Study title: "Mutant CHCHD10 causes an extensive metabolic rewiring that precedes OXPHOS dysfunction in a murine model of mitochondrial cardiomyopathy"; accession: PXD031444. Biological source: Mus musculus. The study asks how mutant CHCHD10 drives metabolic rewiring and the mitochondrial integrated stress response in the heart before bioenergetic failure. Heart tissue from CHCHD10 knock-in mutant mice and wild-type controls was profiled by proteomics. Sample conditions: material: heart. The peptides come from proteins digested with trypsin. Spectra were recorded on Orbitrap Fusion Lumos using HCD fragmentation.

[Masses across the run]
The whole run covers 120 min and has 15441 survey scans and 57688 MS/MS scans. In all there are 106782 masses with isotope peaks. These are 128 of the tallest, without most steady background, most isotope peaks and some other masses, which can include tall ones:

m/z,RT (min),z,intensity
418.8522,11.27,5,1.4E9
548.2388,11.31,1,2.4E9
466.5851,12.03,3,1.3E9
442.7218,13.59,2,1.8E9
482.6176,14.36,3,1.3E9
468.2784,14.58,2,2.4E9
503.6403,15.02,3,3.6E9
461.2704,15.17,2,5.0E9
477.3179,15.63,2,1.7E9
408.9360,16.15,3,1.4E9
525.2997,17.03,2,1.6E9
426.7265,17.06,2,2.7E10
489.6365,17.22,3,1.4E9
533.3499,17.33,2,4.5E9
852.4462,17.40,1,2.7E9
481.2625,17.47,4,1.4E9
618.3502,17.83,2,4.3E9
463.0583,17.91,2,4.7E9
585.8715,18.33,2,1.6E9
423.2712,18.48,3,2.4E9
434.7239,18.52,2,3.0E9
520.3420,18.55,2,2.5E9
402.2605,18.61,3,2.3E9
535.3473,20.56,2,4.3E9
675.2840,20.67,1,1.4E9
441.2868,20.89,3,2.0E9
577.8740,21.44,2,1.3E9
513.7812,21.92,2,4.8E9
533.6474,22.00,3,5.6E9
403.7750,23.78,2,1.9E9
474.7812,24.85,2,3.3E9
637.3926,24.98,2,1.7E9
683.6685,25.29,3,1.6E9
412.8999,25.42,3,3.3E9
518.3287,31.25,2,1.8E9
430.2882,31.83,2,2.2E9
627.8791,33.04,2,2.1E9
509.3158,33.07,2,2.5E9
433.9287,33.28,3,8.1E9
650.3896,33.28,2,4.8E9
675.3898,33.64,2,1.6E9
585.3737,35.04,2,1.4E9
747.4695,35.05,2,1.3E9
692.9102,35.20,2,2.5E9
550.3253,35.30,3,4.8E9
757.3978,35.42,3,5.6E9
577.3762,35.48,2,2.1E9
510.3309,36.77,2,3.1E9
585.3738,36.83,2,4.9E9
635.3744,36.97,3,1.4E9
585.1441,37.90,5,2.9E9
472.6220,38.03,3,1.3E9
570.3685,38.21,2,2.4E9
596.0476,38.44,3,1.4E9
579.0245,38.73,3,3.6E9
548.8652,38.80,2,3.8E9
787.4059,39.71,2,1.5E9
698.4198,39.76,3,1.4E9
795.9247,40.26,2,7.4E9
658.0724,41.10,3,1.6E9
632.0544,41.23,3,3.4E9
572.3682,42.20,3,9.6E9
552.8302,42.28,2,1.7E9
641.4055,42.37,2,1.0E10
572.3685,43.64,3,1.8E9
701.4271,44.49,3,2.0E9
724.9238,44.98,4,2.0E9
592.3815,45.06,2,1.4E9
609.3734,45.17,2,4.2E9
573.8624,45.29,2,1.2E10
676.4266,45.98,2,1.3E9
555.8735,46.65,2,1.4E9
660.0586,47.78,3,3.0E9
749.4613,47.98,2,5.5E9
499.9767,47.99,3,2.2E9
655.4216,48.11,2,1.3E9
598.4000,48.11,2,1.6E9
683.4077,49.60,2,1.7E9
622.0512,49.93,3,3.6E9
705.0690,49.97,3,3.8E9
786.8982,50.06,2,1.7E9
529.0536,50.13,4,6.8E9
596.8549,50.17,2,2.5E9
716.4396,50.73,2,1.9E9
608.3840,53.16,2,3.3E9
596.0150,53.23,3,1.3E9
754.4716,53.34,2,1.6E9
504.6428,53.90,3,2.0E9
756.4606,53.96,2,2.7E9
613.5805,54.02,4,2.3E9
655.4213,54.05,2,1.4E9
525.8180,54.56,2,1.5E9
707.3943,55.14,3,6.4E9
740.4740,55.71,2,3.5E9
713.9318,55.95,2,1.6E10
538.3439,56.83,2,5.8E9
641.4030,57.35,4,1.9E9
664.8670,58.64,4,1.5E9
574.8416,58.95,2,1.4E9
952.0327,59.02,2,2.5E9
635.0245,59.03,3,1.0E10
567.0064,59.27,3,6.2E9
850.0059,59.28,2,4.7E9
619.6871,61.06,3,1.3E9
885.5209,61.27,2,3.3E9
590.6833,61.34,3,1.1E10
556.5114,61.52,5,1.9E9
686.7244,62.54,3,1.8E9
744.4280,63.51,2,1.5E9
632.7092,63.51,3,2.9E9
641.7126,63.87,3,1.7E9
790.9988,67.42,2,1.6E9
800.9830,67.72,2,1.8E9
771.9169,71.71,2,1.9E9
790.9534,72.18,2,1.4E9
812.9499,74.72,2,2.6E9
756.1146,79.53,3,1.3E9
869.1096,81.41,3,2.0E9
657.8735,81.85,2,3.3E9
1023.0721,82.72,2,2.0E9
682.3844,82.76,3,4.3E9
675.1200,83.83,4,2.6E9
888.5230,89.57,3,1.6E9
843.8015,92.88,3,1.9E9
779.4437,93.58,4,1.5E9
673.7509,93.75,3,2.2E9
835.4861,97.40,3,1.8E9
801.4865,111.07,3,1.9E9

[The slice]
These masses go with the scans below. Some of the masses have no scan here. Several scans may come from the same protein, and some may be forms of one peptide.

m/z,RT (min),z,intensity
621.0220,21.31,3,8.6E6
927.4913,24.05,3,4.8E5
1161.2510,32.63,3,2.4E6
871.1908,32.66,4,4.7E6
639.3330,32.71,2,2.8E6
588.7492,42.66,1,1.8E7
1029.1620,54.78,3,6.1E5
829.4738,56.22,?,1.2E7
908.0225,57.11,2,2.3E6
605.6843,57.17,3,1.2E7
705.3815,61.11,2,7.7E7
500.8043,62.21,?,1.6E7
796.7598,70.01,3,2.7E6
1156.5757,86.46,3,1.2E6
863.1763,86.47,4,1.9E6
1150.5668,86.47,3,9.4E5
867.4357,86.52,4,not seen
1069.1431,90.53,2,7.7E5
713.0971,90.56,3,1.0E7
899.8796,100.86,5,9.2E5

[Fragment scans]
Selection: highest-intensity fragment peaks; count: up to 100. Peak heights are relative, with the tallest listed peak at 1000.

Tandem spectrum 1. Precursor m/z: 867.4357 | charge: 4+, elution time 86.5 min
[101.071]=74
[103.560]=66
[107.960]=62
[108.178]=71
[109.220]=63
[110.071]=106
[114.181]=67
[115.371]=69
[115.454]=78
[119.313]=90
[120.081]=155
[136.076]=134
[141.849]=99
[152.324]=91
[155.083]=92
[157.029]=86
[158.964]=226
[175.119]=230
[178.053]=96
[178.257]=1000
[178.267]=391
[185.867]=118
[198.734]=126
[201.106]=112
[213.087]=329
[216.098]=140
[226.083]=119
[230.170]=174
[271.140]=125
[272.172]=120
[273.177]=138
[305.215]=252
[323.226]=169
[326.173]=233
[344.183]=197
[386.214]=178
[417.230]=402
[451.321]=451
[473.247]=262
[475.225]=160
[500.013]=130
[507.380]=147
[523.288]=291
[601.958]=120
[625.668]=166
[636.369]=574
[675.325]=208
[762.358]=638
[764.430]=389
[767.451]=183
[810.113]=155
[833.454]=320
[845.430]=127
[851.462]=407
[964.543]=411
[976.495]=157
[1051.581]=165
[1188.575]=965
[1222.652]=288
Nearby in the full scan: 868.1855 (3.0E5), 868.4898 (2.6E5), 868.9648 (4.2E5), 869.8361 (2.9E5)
Peptide: [+304.2071]-SMLQSLSQNPDLAAQM[+15.9949]QNPDTLSAMSNPR as its M+1 isotope (0.70); [+304.2071]-SMLQSLSQNPDLAAQM[+15.9949]QN[+0.9840]PDTLSAMSNPR (0.05)
A deamidated peptide is hard to tell from a heavier isotope of the unmodified one.
From: Isoform 2 of Ubiquilin-1 (Ubqln1, Q8R317-2), if the peptide is right
Annotated peaks (first sequence):
1188.58: y11
762.36: y7
636.37: b3
964.54: b6
851.46: b5
764.43: b4
213.09: int PD
833.45: b5-H2O
523.29: b2
473.25: y4
305.22: cleaved tag
326.17: int PDL
175.12: y1
675.33: y6
386.21: y3
1051.58: b7
976.50: y9
216.10: int QS
271.14: int AAQ
272.17: y2
101.07: imm(Q)

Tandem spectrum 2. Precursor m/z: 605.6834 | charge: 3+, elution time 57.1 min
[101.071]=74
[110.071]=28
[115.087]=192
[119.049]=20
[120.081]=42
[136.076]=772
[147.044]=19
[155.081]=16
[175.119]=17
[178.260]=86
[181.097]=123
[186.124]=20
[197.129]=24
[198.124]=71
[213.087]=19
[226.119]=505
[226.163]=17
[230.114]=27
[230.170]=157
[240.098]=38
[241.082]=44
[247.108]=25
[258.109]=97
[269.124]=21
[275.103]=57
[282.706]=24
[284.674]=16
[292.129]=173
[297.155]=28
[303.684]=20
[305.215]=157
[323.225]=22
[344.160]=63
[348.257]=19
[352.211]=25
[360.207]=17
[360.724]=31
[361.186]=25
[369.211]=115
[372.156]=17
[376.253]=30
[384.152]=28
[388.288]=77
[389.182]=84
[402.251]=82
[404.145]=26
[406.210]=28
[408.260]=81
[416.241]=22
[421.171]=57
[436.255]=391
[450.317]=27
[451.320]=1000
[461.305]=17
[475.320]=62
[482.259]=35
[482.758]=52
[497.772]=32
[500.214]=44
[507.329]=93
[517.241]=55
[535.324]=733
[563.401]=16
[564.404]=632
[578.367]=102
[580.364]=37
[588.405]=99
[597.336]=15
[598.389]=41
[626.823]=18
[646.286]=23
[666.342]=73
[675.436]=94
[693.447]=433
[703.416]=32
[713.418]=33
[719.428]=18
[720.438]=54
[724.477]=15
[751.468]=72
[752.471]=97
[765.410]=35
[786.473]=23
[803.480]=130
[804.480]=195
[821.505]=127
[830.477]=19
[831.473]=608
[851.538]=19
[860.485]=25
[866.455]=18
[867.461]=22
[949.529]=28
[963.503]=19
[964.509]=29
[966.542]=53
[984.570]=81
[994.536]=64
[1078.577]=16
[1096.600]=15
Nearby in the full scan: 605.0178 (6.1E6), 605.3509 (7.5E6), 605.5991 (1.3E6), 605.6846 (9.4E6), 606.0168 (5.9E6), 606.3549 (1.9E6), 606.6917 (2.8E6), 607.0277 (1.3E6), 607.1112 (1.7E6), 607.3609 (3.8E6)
Peptide: [+304.2071]-MVAPQYQELK[+304.2071] (0.99)
From: Pirin (Pir, Q9D711)
Annotated peaks:
451.32: y1
136.08: imm(Y)
535.32: b2
564.40: y2
831.47: b5
226.12: int PQ
693.45: y3
436.26: b1
804.48: y4-NH3
292.13: int QY
305.22: cleaved tag
803.48: a5
821.51: y4
578.37: a3
258.11: int QE
675.44: y3-H2O
507.33: a2
389.18: int PQY
402.25: y4-H2O++
408.26: a1
984.57: y5
101.07: imm(Q)
198.12: int PQ-CO
994.54: b6
421.17: int YQE
517.24: int PQYQ
966.54: a6
240.10: int QE-H2O
703.42: b4
297.16: int APQ
230.11: int QE-CO
282.71: y2++
646.29: int PQYQE
226.16: y1++
Apparently also in the isolation window: [+304.2071]-AVLYVPGNDEK[+304.2071], charge 3, m/z 605.02; its peaks: b2 475.32, y2 580.36, b3 588.41, b4 751.47, y5 866.46, y6 963.50

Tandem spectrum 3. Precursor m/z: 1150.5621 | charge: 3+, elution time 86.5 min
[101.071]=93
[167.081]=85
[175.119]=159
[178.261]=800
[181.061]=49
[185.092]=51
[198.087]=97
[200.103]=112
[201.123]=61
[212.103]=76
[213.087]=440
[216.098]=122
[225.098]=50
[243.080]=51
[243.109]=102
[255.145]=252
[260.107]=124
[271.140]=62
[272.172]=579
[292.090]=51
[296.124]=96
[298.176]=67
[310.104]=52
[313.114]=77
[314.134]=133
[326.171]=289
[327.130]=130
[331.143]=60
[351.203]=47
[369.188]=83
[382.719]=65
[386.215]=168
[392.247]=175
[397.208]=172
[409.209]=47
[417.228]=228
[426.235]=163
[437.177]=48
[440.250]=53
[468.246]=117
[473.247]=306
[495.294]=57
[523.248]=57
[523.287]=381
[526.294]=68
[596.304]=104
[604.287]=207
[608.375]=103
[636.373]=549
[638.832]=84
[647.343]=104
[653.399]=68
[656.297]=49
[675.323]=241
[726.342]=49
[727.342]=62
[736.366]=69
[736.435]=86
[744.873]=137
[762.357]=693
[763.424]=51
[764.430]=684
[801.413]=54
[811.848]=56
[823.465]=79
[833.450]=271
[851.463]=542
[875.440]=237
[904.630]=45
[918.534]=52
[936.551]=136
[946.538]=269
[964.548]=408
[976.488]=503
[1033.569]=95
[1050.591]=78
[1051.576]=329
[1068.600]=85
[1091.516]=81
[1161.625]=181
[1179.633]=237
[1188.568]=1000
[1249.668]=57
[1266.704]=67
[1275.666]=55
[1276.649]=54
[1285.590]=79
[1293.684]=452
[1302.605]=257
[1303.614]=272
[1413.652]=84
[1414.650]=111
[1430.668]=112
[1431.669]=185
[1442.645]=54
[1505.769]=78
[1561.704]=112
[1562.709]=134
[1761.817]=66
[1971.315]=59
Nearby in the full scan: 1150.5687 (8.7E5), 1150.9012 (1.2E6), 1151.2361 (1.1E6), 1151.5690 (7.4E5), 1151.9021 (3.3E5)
Peptide: [+304.2071]-SMLQSLSQNPDLAAQMQNPDTLSAMSNPR (0.99)
From: Isoform 2 of Ubiquilin-1 (Ubqln1, Q8R317-2)
Annotated peaks:
1188.57: y11
762.36: y7
764.43: b4
272.17: y2
636.37: b3
851.46: b5
976.49: y9
1293.68: b9
213.09: int PD
964.55: b6
523.29: b2
1051.58: b7
473.25: y4
326.17: int PDL
1303.61: y12 isotope
833.45: b5-H2O
946.54: b6-H2O
1302.61: y12
255.15: y2-NH3
675.32: y6
875.44: y8
1179.63: b8
604.29: y5
1431.67: y13 isotope
1161.63: b8-H2O
392.25: b1
397.21: int PDLA
386.22: y3
175.12: y1
936.55: a6
1562.71: y14 isotope
314.13: int PDT
327.13: int NPD
260.11: int QM
216.10: int QS
468.25: int PDLAA
1430.67: y13
200.10: int AQ
1561.70: y14
1414.65: y13-NH3 isotope
596.30: int PDLAAQ
608.38: a3
243.11: int QN
198.09: int QS-H2O
296.12: int PDT-H2O
1033.57: b7-H2O
101.07: imm(Q)
736.44: a4
1413.65: y13-NH3
369.19: y3-NH3
1091.52: y10
823.47: a5
1285.59: y12-NH3
1505.77: b11
212.10: int NP
271.14: int AAQ
201.12: int SL
331.14: int AQM
495.29: a2
1275.67: b9-H2O
1276.65: b9-NH3
185.09: int PD-CO

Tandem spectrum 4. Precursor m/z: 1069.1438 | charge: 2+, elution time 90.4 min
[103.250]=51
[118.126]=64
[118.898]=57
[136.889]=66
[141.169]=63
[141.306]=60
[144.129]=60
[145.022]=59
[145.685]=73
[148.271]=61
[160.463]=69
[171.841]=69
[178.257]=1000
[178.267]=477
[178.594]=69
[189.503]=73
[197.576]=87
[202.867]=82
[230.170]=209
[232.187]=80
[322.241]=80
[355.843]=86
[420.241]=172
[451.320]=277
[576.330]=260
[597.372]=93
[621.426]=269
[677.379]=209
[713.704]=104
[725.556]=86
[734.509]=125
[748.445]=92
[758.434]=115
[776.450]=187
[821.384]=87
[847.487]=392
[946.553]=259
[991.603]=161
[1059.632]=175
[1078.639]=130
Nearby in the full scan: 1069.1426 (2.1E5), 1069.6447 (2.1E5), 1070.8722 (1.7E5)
Peptide: [+304.2071]-DGVTVAVISGEALGIK[+304.2071] (0.99)
From: Pirin (Pir, Q9D711)
Annotated peaks:
847.49: b6
451.32: y1
621.43: y3
576.33: b3
946.55: b7
677.38: b4
776.45: b5
1059.63: b8
420.24: b1
991.60: y7
1078.64: y8
734.51: y4
758.43: b5-H2O

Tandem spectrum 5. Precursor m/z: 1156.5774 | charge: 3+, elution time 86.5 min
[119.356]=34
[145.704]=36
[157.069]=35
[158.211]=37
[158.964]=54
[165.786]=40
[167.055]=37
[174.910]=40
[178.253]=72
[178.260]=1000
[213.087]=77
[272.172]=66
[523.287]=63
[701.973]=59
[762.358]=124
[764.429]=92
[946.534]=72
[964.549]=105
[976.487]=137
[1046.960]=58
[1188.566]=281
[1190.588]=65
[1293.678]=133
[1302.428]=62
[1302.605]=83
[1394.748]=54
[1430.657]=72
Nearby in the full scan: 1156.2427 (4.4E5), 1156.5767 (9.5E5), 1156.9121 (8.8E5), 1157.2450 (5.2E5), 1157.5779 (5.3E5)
Peptide: [+304.2071]-SMLQSLSQNPDLAAQM[+15.9949]QNPDTLSAMSNPR as its M+2 isotope (0.75); [+304.2071]-SMLQSLSQNP[+15.9949]DLAAQMQNPDTLSAMSNPR as its M+2 isotope (0.10)
Same sequence; the site is what is uncertain.
From: Isoform 2 of Ubiquilin-1 (Ubqln1, Q8R317-2)
Annotated peaks (first sequence):
1188.57: y11
976.49: y9
1293.68: b9
762.36: y7
964.55: b6
764.43: b4
1302.61: y12
213.09: int PD
946.53: b6-H2O
1430.66: y13
272.17: y2
523.29: b2

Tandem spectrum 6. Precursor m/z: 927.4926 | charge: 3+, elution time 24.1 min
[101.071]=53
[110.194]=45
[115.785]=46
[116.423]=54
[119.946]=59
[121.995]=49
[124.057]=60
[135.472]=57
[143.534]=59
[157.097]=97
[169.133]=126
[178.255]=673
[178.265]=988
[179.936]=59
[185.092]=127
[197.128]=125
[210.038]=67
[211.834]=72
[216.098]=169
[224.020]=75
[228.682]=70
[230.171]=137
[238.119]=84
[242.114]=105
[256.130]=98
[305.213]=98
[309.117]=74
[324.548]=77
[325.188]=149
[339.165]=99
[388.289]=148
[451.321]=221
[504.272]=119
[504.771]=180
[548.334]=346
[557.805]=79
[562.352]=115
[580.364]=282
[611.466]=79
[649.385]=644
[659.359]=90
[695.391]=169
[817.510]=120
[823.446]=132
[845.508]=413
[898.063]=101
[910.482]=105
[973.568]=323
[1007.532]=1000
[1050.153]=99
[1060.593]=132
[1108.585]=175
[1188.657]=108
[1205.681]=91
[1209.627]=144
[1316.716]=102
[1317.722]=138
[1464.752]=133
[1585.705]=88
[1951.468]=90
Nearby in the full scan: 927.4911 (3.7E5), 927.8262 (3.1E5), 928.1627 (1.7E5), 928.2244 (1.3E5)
Peptide: DK[+304.2071]TPVQSQQPSATTPSGADEK[+304.2071] (0.99)
From: 26S proteasome non-ATPase regulatory subunit 2 (Psmd2, Q8VDM4)
Annotated peaks:
1007.53: y7
649.39: b3
845.51: b5
548.33: b2
973.57: b6
580.36: y2
451.32: y1
1108.59: y8
216.10: int QS
695.39: y3
325.19: int PVQ
1209.63: y9
1317.72: b9 isotope
1464.75: y12
1060.59: b7
823.45: y5
185.09: int PS
169.13: int PV-CO
197.13: int PV
817.51: a5
504.27: y7++
562.35: y2-H2O
1188.66: b8
242.11: int PSG
910.48: y6
1316.72: b9
256.13: int PSA
305.21: cleaved tag
157.10: int PS-CO
238.12: int PSA-H2O
101.07: imm(Q)

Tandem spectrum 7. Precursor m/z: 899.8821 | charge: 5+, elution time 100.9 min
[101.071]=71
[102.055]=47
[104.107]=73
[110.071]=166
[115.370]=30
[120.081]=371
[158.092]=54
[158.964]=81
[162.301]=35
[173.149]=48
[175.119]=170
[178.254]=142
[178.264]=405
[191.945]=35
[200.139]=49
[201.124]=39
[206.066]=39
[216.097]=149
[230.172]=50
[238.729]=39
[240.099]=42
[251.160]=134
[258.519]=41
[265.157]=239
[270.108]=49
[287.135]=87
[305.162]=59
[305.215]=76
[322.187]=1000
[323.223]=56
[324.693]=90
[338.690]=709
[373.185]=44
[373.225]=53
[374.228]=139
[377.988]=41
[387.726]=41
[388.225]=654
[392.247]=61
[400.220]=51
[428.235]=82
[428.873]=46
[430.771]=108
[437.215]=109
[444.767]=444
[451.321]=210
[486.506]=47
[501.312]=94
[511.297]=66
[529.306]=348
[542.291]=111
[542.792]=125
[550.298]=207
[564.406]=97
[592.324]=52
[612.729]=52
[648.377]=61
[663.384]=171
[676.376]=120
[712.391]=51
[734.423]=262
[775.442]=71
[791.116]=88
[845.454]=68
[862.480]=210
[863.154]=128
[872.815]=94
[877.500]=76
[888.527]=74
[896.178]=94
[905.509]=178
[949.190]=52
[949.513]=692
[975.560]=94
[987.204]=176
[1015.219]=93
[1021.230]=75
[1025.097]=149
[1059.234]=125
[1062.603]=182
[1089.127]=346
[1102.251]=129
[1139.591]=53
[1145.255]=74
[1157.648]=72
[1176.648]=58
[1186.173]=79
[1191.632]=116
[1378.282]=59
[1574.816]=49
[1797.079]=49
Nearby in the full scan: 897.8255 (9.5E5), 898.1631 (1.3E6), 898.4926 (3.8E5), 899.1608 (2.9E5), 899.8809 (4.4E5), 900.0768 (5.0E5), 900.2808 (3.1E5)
Peptide: [+304.2071]-SHFVLIAGEPLREPVVQHGPFVMNTNEEISQAILDFR as its M+1 isotope (0.95)
From: Pirin (Pir, Q9D711)
Annotated peaks:
322.19: y2
338.69: b3++
949.51: y8
388.23: b4++
444.77: b5++
120.08: imm(F)
529.31: b2
1089.13: b17++
734.42: y6
265.16: b2++
862.48: y7
550.30: y4
1062.60: y9
905.51: b22+++
987.20: b24+++
663.38: y5
175.12: y1
110.07: imm(H)
1025.10: b16++
216.10: int NT
676.38: b3
1191.63: y10
437.22: y3
501.31: b6++
975.56: b15++
791.12: b19+++
287.14: int SQA
1186.17: b19++
305.22: cleaved tag
877.50: b13++
888.53: b5
1157.65: b18++
101.07: imm(Q)
775.44: b4
845.45: y7-NH3
511.30: b2-H2O
648.38: a3
392.25: b1
305.16: y2-NH3
158.09: y1-NH3
949.19: b23+++
400.22: int ISQA
102.06: imm(E)
201.12: int IS

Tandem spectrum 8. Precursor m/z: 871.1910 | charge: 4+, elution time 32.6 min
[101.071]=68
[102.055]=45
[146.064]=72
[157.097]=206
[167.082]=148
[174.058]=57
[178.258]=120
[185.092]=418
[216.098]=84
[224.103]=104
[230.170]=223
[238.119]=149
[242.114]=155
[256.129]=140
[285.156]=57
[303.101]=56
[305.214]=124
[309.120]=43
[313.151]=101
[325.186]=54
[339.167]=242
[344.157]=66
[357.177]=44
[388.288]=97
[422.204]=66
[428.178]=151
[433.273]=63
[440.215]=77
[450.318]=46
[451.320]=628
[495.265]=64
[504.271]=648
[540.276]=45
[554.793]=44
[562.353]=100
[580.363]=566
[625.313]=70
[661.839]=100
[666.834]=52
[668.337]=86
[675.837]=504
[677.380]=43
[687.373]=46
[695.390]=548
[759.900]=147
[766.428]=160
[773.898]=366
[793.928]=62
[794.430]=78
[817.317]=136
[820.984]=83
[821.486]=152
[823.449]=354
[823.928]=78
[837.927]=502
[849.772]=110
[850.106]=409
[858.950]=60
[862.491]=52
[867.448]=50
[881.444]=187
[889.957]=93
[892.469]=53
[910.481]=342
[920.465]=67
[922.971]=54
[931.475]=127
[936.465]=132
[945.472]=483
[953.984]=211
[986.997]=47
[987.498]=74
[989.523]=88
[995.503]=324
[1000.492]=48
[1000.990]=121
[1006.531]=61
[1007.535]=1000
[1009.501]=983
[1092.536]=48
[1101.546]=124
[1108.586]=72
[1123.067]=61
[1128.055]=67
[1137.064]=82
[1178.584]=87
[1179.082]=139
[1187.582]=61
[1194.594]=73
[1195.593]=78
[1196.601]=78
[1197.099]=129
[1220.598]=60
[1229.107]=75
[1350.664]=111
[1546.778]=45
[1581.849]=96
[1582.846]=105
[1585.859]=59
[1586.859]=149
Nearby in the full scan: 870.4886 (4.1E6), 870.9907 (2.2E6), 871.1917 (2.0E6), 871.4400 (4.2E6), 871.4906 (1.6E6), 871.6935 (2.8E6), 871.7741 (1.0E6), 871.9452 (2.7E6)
Against scan 6, the neutral mass is about 701.28 Da heavier. Recurring here: that scan's y1, y2, y3, y5, y6, y7, y7++ and y8. Shifted by that mass: scan 6's b3 to 1350.66 (b9 here), b5 to 1546.78 (b11 here).
Peptide: [+42.0106]-MEEGGRDK[+304.2071]TPVQSQQPSATTPSGADEK[+304.2071] (0.99)
From: 26S proteasome non-ATPase regulatory subunit 2 (Psmd2, Q8VDM4)
Annotated peaks:
1007.54: y7
1009.50: b15++
504.27: y7++
451.32: y1
580.36: y2
695.39: y3
675.84: b9++
837.93: b12++
945.47: b14++
185.09: int PS
773.90: b11++
823.45: y5
910.48: y6
157.10: int PS-CO
881.44: b13++
766.43: y4
242.11: int PSG
428.18: int PSGAD
238.12: int PSA-H2O
167.08: int PS-H2O
256.13: int PSA
1179.08: b19-NH3++
817.32: b7
936.47: b14-H2O++
1101.55: b17++
305.21: cleaved tag
1000.99: b15-NH3++
1350.66: b9
224.10: int PSG-H2O
313.15: int QPS
562.35: y2-H2O
989.52: y7-H2O
1178.58: b19-H2O++
668.34: int PVQSQQ
216.10: int QS
1137.06: b18++
1229.11: b20-H2O++
146.06: a1
1108.59: y8
625.31: b8++
101.07: imm(Q)
1128.06: b18-H2O++
344.16: int QSQ
495.27: y7-H2O++
1187.58: b19++
174.06: b1
303.10: b2
325.19: int PVQ
892.47: y6-H2O
666.83: b9-H2O++
1000.49: b15-H2O++
1092.54: b17-H2O++
1546.78: b11
540.28: int PVQSQ
102.06: imm(E)
554.79: y8++
357.18: int PSAT
677.38: y3-H2O

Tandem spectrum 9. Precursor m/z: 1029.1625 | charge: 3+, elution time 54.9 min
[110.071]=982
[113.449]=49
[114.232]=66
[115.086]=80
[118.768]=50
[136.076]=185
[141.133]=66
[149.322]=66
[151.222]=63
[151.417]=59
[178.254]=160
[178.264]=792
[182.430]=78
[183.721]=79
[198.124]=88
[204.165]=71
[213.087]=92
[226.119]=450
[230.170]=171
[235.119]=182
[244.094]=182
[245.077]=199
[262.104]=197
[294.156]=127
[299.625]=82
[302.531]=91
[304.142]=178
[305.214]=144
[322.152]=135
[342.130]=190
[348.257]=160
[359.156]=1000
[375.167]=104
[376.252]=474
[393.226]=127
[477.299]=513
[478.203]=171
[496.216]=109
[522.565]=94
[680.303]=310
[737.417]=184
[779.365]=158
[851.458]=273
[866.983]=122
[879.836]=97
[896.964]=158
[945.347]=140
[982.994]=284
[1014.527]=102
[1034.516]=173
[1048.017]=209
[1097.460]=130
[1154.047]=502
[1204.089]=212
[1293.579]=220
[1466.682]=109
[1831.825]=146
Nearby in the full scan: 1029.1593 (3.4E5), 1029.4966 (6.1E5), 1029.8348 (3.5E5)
Peptide: [+304.2071]-ATPYNYPVPVRDDGNMPDVPSHPQD (0.99)
From: NADH dehydrogenase [ubiquinone] 1 alpha subcomplex subunit 3 (Ndufa3, Q9CQ91)
Annotated peaks:
359.16: y3
110.07: imm(H)
477.30: b2
1154.05: b18++
376.25: b1
226.12: int PQ
680.30: y6
851.46: b5
1048.02: b16++
245.08: y2-NH3
262.10: y2
342.13: y3-NH3
136.08: imm(Y)
737.42: b4
244.09: y2-H2O
235.12: int HP
304.14: int PSH-H2O
478.20: y4-H2O
348.26: a1
779.37: y7
896.96: b13++
305.21: cleaved tag
322.15: int PSH
496.22: y4
375.17: int PYN
1014.53: b6
213.09: int PD
198.12: int PQ-CO

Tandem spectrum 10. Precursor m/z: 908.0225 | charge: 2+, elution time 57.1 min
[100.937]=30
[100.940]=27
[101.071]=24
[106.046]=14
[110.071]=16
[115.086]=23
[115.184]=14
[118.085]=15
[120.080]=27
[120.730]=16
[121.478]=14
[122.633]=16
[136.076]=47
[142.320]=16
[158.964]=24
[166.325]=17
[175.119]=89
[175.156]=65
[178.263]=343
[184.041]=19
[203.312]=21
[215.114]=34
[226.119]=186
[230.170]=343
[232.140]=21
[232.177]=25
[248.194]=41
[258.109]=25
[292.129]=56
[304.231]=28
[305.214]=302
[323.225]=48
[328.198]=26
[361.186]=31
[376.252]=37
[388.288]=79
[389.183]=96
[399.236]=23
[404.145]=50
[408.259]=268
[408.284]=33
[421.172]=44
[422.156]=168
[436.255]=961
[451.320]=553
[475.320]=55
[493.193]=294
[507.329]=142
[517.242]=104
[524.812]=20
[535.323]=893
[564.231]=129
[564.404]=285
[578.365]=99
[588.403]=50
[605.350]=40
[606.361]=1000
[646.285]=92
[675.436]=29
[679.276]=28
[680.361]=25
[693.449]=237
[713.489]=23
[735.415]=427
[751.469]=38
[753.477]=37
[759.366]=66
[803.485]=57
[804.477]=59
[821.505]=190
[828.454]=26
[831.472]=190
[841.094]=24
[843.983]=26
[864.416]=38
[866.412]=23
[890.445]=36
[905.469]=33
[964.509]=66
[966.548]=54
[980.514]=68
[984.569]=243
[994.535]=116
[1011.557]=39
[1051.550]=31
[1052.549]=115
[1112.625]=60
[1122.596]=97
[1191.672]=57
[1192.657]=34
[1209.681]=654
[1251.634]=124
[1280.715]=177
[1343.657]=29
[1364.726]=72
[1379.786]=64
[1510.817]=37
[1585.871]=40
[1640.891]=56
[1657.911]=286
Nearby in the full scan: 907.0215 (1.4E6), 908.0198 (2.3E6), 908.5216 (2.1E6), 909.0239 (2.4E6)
The same neutral mass as scan 2, in a different charge state and at about the same time. The peaks in common include that scan's b2, b5, b6, y1, y2, y3, y4 and y5.
Peptide: [+304.2071]-MVAPQYQELK[+304.2071] (0.99)
From: Pirin (Pir, Q9D711)
Annotated peaks:
606.36: b3
436.26: b1
535.32: b2
1209.68: y7
451.32: y1
305.21: cleaved tag
564.40: y2
408.26: a1
984.57: y5
693.45: y3
831.47: b5
821.51: y4
226.12: int PQ
1280.72: y8
507.33: a2
1251.63: b8
994.54: b6
517.24: int PQYQ
578.37: a3
1122.60: b7
389.18: int PQY
646.29: int PQYQE
1364.73: b9
759.37: int PQYQEL
1379.79: y9
1112.63: y6
804.48: y4-NH3
1191.67: y7-H2O
292.13: int QY
136.08: imm(Y)
421.17: int YQE
605.35: y7++
1192.66: y7-NH3
675.44: y3-H2O
258.11: int QE
101.07: imm(Q)

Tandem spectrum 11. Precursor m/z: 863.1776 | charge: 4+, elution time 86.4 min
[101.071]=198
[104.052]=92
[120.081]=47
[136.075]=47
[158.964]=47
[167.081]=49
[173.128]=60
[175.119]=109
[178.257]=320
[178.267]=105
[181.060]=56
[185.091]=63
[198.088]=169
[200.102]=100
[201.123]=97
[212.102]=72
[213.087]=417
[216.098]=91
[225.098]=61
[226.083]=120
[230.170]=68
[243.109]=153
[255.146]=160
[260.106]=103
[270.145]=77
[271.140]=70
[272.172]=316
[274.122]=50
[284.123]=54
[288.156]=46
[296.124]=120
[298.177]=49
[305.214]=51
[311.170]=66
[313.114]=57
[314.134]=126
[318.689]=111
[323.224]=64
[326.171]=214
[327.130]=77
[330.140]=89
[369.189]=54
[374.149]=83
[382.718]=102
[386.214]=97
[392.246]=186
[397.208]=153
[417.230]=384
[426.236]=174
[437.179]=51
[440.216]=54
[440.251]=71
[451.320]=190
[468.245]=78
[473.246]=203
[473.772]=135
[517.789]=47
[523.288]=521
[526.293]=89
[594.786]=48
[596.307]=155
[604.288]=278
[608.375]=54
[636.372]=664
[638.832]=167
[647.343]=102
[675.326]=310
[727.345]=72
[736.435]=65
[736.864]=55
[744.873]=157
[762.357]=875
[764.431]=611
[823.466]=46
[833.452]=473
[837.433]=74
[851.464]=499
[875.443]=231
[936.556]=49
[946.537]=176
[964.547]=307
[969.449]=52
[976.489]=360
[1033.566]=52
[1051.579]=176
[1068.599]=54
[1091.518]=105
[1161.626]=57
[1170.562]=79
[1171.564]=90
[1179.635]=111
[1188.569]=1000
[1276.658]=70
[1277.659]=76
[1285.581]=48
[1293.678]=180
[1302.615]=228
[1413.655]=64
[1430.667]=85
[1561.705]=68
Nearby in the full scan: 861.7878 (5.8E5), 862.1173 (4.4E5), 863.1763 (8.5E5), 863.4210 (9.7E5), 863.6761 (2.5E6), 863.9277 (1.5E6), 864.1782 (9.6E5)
Same neutral mass as scan 3, in a different charge state and at about the same time. Recurring here: scan 3's y7, y8, y9, y10, y11, y12, y13 and y14.
Peptide: [+304.2071]-SMLQSLSQNPDLAAQMQNPDTLSAMSNPR (0.99)
From: Isoform 2 of Ubiquilin-1 (Ubqln1, Q8R317-2)
Annotated peaks:
1188.57: y11
762.36: y7
636.37: b3
764.43: b4
523.29: b2
851.46: b5
833.45: b5-H2O
213.09: int PD
976.49: y9
272.17: y2
675.33: y6
964.55: b6
604.29: y5
875.44: y8
1302.62: y12
326.17: int PDL
473.25: y4
101.07: imm(Q)
392.25: b1
1293.68: b9
1051.58: b7
946.54: b6-H2O
198.09: int QS-H2O
255.15: y2-NH3
596.31: int PDLAAQ
243.11: int QN
397.21: int PDLA
314.13: int PDT
296.12: int PDT-H2O
1179.64: b8
175.12: y1
1091.52: y10
260.11: int QM
200.10: int AQ
386.21: y3
201.12: int SL
104.05: imm(M)
216.10: int QS
1171.56: y11-H2O isotope
330.14: int SQN
1430.67: y13
374.15: int MQN
1170.56: y11-H2O
468.25: int PDLAA
327.13: int NPD
270.15: int SLS-H2O
1277.66: b9-NH3 isotope
212.10: int NP
271.14: int AAQ
1276.66: b9-NH3
1561.71: y14
736.44: a4
1413.66: y13-NH3
185.09: int PD-CO
173.13: int SL-CO
1161.63: b8-H2O
440.22: int NPDL
608.38: a3
369.19: y3-NH3
1033.57: b7-H2O
305.21: cleaved tag
936.56: a6
594.79: y11++
1285.58: y12-NH3
288.16: int SLS
823.47: a5

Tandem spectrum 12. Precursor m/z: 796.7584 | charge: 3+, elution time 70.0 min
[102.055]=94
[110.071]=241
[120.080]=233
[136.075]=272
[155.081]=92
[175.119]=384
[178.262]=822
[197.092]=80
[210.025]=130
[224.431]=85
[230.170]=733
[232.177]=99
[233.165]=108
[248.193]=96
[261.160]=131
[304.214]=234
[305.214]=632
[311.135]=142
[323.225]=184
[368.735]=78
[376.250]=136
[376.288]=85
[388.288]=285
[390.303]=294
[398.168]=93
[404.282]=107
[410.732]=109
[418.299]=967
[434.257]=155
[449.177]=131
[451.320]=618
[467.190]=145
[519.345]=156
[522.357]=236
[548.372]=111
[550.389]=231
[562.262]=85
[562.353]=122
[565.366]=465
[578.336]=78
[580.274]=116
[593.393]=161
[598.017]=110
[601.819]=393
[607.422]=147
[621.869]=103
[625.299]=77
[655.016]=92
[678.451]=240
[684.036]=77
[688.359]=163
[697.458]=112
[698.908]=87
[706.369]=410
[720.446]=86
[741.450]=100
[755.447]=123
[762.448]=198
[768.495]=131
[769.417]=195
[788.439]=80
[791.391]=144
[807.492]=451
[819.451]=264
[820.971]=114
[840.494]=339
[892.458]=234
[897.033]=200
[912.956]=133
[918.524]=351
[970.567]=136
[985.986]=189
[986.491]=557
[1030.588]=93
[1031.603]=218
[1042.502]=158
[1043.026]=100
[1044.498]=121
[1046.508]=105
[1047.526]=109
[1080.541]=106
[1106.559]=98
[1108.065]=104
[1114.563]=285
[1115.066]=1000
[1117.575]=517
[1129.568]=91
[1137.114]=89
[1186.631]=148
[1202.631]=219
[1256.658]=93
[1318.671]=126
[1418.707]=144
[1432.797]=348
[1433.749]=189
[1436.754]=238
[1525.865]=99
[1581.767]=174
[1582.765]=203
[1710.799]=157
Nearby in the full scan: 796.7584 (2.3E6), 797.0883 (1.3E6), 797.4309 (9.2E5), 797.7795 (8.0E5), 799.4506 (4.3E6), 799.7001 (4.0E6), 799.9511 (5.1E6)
Peptide: [+304.2071]-LFLEYTDSSYEEK[+304.2071]R (0.99)
From: Glutathione S-transferase Mu 7 (Gstm7, Q80W21)
Annotated peaks:
418.30: b1
305.21: cleaved tag
565.37: b2
807.49: b4
601.82: y7++
175.12: y1
390.30: a1
136.08: imm(Y)
678.45: b3
304.21: y2++
120.08: imm(F)
1202.63: y7
1582.77: y10 isotope
985.99: y13++
1581.77: y10
1710.80: y11
1186.63: b7
607.42: y2
791.39: y10++
1418.71: y9
102.06: imm(E)
368.74: y3++

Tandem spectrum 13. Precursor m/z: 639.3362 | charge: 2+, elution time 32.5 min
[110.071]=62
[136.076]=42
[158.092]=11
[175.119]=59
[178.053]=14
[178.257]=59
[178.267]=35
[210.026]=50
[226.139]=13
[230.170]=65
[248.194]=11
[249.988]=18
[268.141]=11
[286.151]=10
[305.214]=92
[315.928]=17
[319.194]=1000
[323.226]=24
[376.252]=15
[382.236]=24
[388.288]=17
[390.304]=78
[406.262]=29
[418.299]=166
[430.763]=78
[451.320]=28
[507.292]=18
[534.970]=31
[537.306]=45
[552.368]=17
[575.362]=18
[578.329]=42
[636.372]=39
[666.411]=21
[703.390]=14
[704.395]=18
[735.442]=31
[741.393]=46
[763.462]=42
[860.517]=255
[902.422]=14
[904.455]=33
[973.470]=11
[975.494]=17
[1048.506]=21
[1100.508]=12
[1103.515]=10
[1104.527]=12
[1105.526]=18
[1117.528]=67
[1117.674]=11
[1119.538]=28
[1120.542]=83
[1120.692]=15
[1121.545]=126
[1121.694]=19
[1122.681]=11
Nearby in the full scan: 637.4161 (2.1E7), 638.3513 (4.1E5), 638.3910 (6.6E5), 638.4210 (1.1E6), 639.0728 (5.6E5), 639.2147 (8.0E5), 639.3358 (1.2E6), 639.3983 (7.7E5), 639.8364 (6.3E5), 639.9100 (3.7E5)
Peptide: [+304.2071]-AMAYYAQR (0.90)
From: Hormone-sensitive lipase (Lipe, P54310)
Annotated peaks:
305.21: cleaved tag
175.12: y1
741.39: b4
136.08: imm(Y)
578.33: b3
904.46: b5
507.29: b2
975.49: b6
376.25: b1
902.42: y7
158.09: y1-NH3
286.15: y2-NH3

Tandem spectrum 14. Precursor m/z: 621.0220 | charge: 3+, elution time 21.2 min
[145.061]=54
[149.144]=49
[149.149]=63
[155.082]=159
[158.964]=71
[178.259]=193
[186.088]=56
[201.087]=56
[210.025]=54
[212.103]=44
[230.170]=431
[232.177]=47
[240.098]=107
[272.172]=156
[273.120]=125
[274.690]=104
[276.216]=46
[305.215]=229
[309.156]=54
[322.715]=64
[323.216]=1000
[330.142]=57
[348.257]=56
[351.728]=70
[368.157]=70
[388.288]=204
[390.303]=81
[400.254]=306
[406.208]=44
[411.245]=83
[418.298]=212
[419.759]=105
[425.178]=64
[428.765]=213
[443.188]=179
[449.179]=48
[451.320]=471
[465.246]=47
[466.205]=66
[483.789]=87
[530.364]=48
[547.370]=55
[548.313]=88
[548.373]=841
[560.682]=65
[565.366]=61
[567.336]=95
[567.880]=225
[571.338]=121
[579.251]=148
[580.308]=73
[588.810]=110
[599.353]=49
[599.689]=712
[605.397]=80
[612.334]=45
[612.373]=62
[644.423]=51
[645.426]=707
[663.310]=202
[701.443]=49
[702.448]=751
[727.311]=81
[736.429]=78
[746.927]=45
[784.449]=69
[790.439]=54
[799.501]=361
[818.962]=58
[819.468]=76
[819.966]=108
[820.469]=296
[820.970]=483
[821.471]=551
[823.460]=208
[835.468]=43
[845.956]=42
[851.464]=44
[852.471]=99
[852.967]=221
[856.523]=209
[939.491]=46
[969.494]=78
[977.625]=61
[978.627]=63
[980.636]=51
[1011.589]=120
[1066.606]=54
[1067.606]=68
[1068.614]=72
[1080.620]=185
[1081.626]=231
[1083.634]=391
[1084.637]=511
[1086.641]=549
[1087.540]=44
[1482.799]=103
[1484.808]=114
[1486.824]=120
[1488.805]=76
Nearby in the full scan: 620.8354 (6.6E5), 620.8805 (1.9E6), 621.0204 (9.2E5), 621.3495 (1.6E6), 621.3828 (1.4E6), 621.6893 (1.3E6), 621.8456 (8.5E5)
Peptide: [+304.2071]-C[+57.0215]M[+15.9949]DK[+304.2071]PGPK[+304.2071] (0.99)
From: Mitochondrial import inner membrane translocase subunit Tim8 A (Timm8a1, Q9WVA2)
Annotated peaks:
548.37: y2
702.45: y4
599.69: parent-CH4SO+++
451.32: y1
305.22: cleaved tag
567.88: y5++
663.31: b3-CH4SO
274.69: y2++
727.31: b3
605.40: y3
580.31: b4++
351.73: y4++
530.36: y2-H2O
465.25: b1

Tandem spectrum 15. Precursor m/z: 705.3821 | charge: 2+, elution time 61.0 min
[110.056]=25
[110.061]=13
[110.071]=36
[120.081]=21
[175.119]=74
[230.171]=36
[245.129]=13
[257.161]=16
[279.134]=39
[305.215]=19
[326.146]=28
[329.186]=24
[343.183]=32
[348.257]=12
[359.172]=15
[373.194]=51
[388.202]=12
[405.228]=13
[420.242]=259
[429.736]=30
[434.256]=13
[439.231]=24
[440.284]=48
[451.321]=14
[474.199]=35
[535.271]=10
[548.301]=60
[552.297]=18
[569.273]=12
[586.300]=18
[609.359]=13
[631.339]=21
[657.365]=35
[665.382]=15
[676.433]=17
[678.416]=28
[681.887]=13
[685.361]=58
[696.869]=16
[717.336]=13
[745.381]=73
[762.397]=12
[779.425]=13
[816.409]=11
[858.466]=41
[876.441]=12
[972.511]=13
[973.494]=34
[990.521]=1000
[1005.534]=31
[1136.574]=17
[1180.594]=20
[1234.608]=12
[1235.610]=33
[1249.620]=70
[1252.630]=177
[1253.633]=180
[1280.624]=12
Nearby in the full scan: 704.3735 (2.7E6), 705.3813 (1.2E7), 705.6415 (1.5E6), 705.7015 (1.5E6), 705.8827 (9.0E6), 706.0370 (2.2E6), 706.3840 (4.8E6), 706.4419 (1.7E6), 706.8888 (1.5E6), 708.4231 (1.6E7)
Peptide: [+304.2071]-DPNNLFMVR (0.99)
From: 26S proteasome non-ATPase regulatory subunit 2 (Psmd2, Q8VDM4)
Annotated peaks:
990.52: y8
420.24: b1
175.12: y1
745.38: b4
858.47: b5
973.49: y8-NH3
1005.53: b6
326.15: int PNN
439.23: int PNNL
120.08: imm(F)
631.34: b3
305.22: cleaved tag
552.30: y4
586.30: int PNNLF
1136.57: b7
696.87: parent-NH3++
257.16: y2-NH3
665.38: y5
779.43: y6
405.23: y3
717.34: int PNNLFM
762.40: y6-NH3
388.20: y3-NH3
876.44: y7-NH3
535.27: y4-NH3

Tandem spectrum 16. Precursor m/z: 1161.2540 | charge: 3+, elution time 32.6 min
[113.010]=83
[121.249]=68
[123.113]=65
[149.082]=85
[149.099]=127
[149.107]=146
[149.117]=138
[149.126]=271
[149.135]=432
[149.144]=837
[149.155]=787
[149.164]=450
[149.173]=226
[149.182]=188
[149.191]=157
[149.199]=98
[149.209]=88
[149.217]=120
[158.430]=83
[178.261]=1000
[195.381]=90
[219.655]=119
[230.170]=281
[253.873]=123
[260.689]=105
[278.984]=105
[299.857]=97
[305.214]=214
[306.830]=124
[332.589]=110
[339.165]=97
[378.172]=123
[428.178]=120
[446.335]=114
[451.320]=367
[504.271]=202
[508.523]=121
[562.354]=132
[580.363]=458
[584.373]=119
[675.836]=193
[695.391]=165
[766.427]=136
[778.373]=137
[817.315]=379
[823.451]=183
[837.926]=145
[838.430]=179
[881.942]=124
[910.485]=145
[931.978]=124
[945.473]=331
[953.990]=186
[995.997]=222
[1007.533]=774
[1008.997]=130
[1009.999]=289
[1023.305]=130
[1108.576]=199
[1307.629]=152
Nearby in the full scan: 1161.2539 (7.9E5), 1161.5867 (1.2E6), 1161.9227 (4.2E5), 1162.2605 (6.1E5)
Same neutral mass as scan 8, at another charge and at about the same time. The peaks in common include scan 8's y2, y3, y4, y5, y6, y7, y7++ and y8.
Peptide: [+42.0106]-MEEGGRDK[+304.2071]TPVQSQQPSATTPSGADEK[+304.2071] (0.90)
From: 26S proteasome non-ATPase regulatory subunit 2 (Psmd2, Q8VDM4)
Annotated peaks:
1007.53: y7
580.36: y2
817.32: b7
451.32: y1
945.47: b14++
305.21: cleaved tag
504.27: y7++
1108.58: y8
675.84: b9++
823.45: y5
838.43: b12++ isotope
695.39: y3
837.93: b12++
910.49: y6
766.43: y4
562.35: y2-H2O
428.18: int PSGAD

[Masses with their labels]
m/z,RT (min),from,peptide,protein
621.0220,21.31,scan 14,[+304.2071]-C[+57.0215]M[+15.9949]DK[+304.2071]PGPK[+304.2071],Timm8a1
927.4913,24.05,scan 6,DK[+304.2071]TPVQSQQPSATTPSGADEK[+304.2071],Psmd2
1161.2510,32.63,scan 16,[+42.0106]-MEEGGRDK[+304.2071]TPVQSQQPSATTPSGADEK[+304.2071],Psmd2
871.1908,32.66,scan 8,[+42.0106]-MEEGGRDK[+304.2071]TPVQSQQPSATTPSGADEK[+304.2071],Psmd2
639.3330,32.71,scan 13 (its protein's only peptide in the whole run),[+304.2071]-AMAYYAQR,Lipe (rests on one peptide)
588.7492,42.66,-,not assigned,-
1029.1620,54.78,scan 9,[+304.2071]-ATPYNYPVPVRDDGNMPDVPSHPQD,Ndufa3
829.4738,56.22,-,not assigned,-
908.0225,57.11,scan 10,[+304.2071]-MVAPQYQELK[+304.2071],Pir
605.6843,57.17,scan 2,[+304.2071]-MVAPQYQELK[+304.2071],Pir
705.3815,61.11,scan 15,[+304.2071]-DPNNLFMVR,Psmd2
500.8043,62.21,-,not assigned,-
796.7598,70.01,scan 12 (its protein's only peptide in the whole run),[+304.2071]-LFLEYTDSSYEEK[+304.2071]R,Gstm7 (rests on one peptide)
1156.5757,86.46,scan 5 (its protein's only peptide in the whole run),[+304.2071]-SMLQSLSQNPDLAAQM[+15.9949]QNPDTLSAMSNPR as its M+2 isotope (site uncertain),Ubqln1 (rests on one peptide)
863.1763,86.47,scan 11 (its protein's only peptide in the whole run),[+304.2071]-SMLQSLSQNPDLAAQMQNPDTLSAMSNPR,Ubqln1 (rests on one peptide)
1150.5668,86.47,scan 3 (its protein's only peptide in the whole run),[+304.2071]-SMLQSLSQNPDLAAQMQNPDTLSAMSNPR,Ubqln1 (rests on one peptide)
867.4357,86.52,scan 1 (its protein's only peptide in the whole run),[+304.2071]-SMLQSLSQNPDLAAQM[+15.9949]QNPDTLSAMSNPR as its M+1 isotope (uncertain),"Ubqln1, if the peptide is right (rests on one peptide)"
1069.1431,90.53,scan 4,[+304.2071]-DGVTVAVISGEALGIK[+304.2071],Pir
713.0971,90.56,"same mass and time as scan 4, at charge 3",[+304.2071]-DGVTVAVISGEALGIK[+304.2071],Pir
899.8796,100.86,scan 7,[+304.2071]-SHFVLIAGEPLREPVVQHGPFVMNTNEEISQAILDFR as its M+1 isotope,Pir

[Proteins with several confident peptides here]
- Scans 2, 4, 7 and 10: 3 peptides of Pirin (Pir, Q9D711). These scans cover residues 126-135, 145-160 and 236-272 of its 290 residues.
- Scans 6, 8, 15 and 16: 3 peptides of 26S proteasome non-ATPase regulatory subunit 2 (Psmd2, Q8VDM4). These scans cover residues 1-27 and 755-763 of its 908 residues.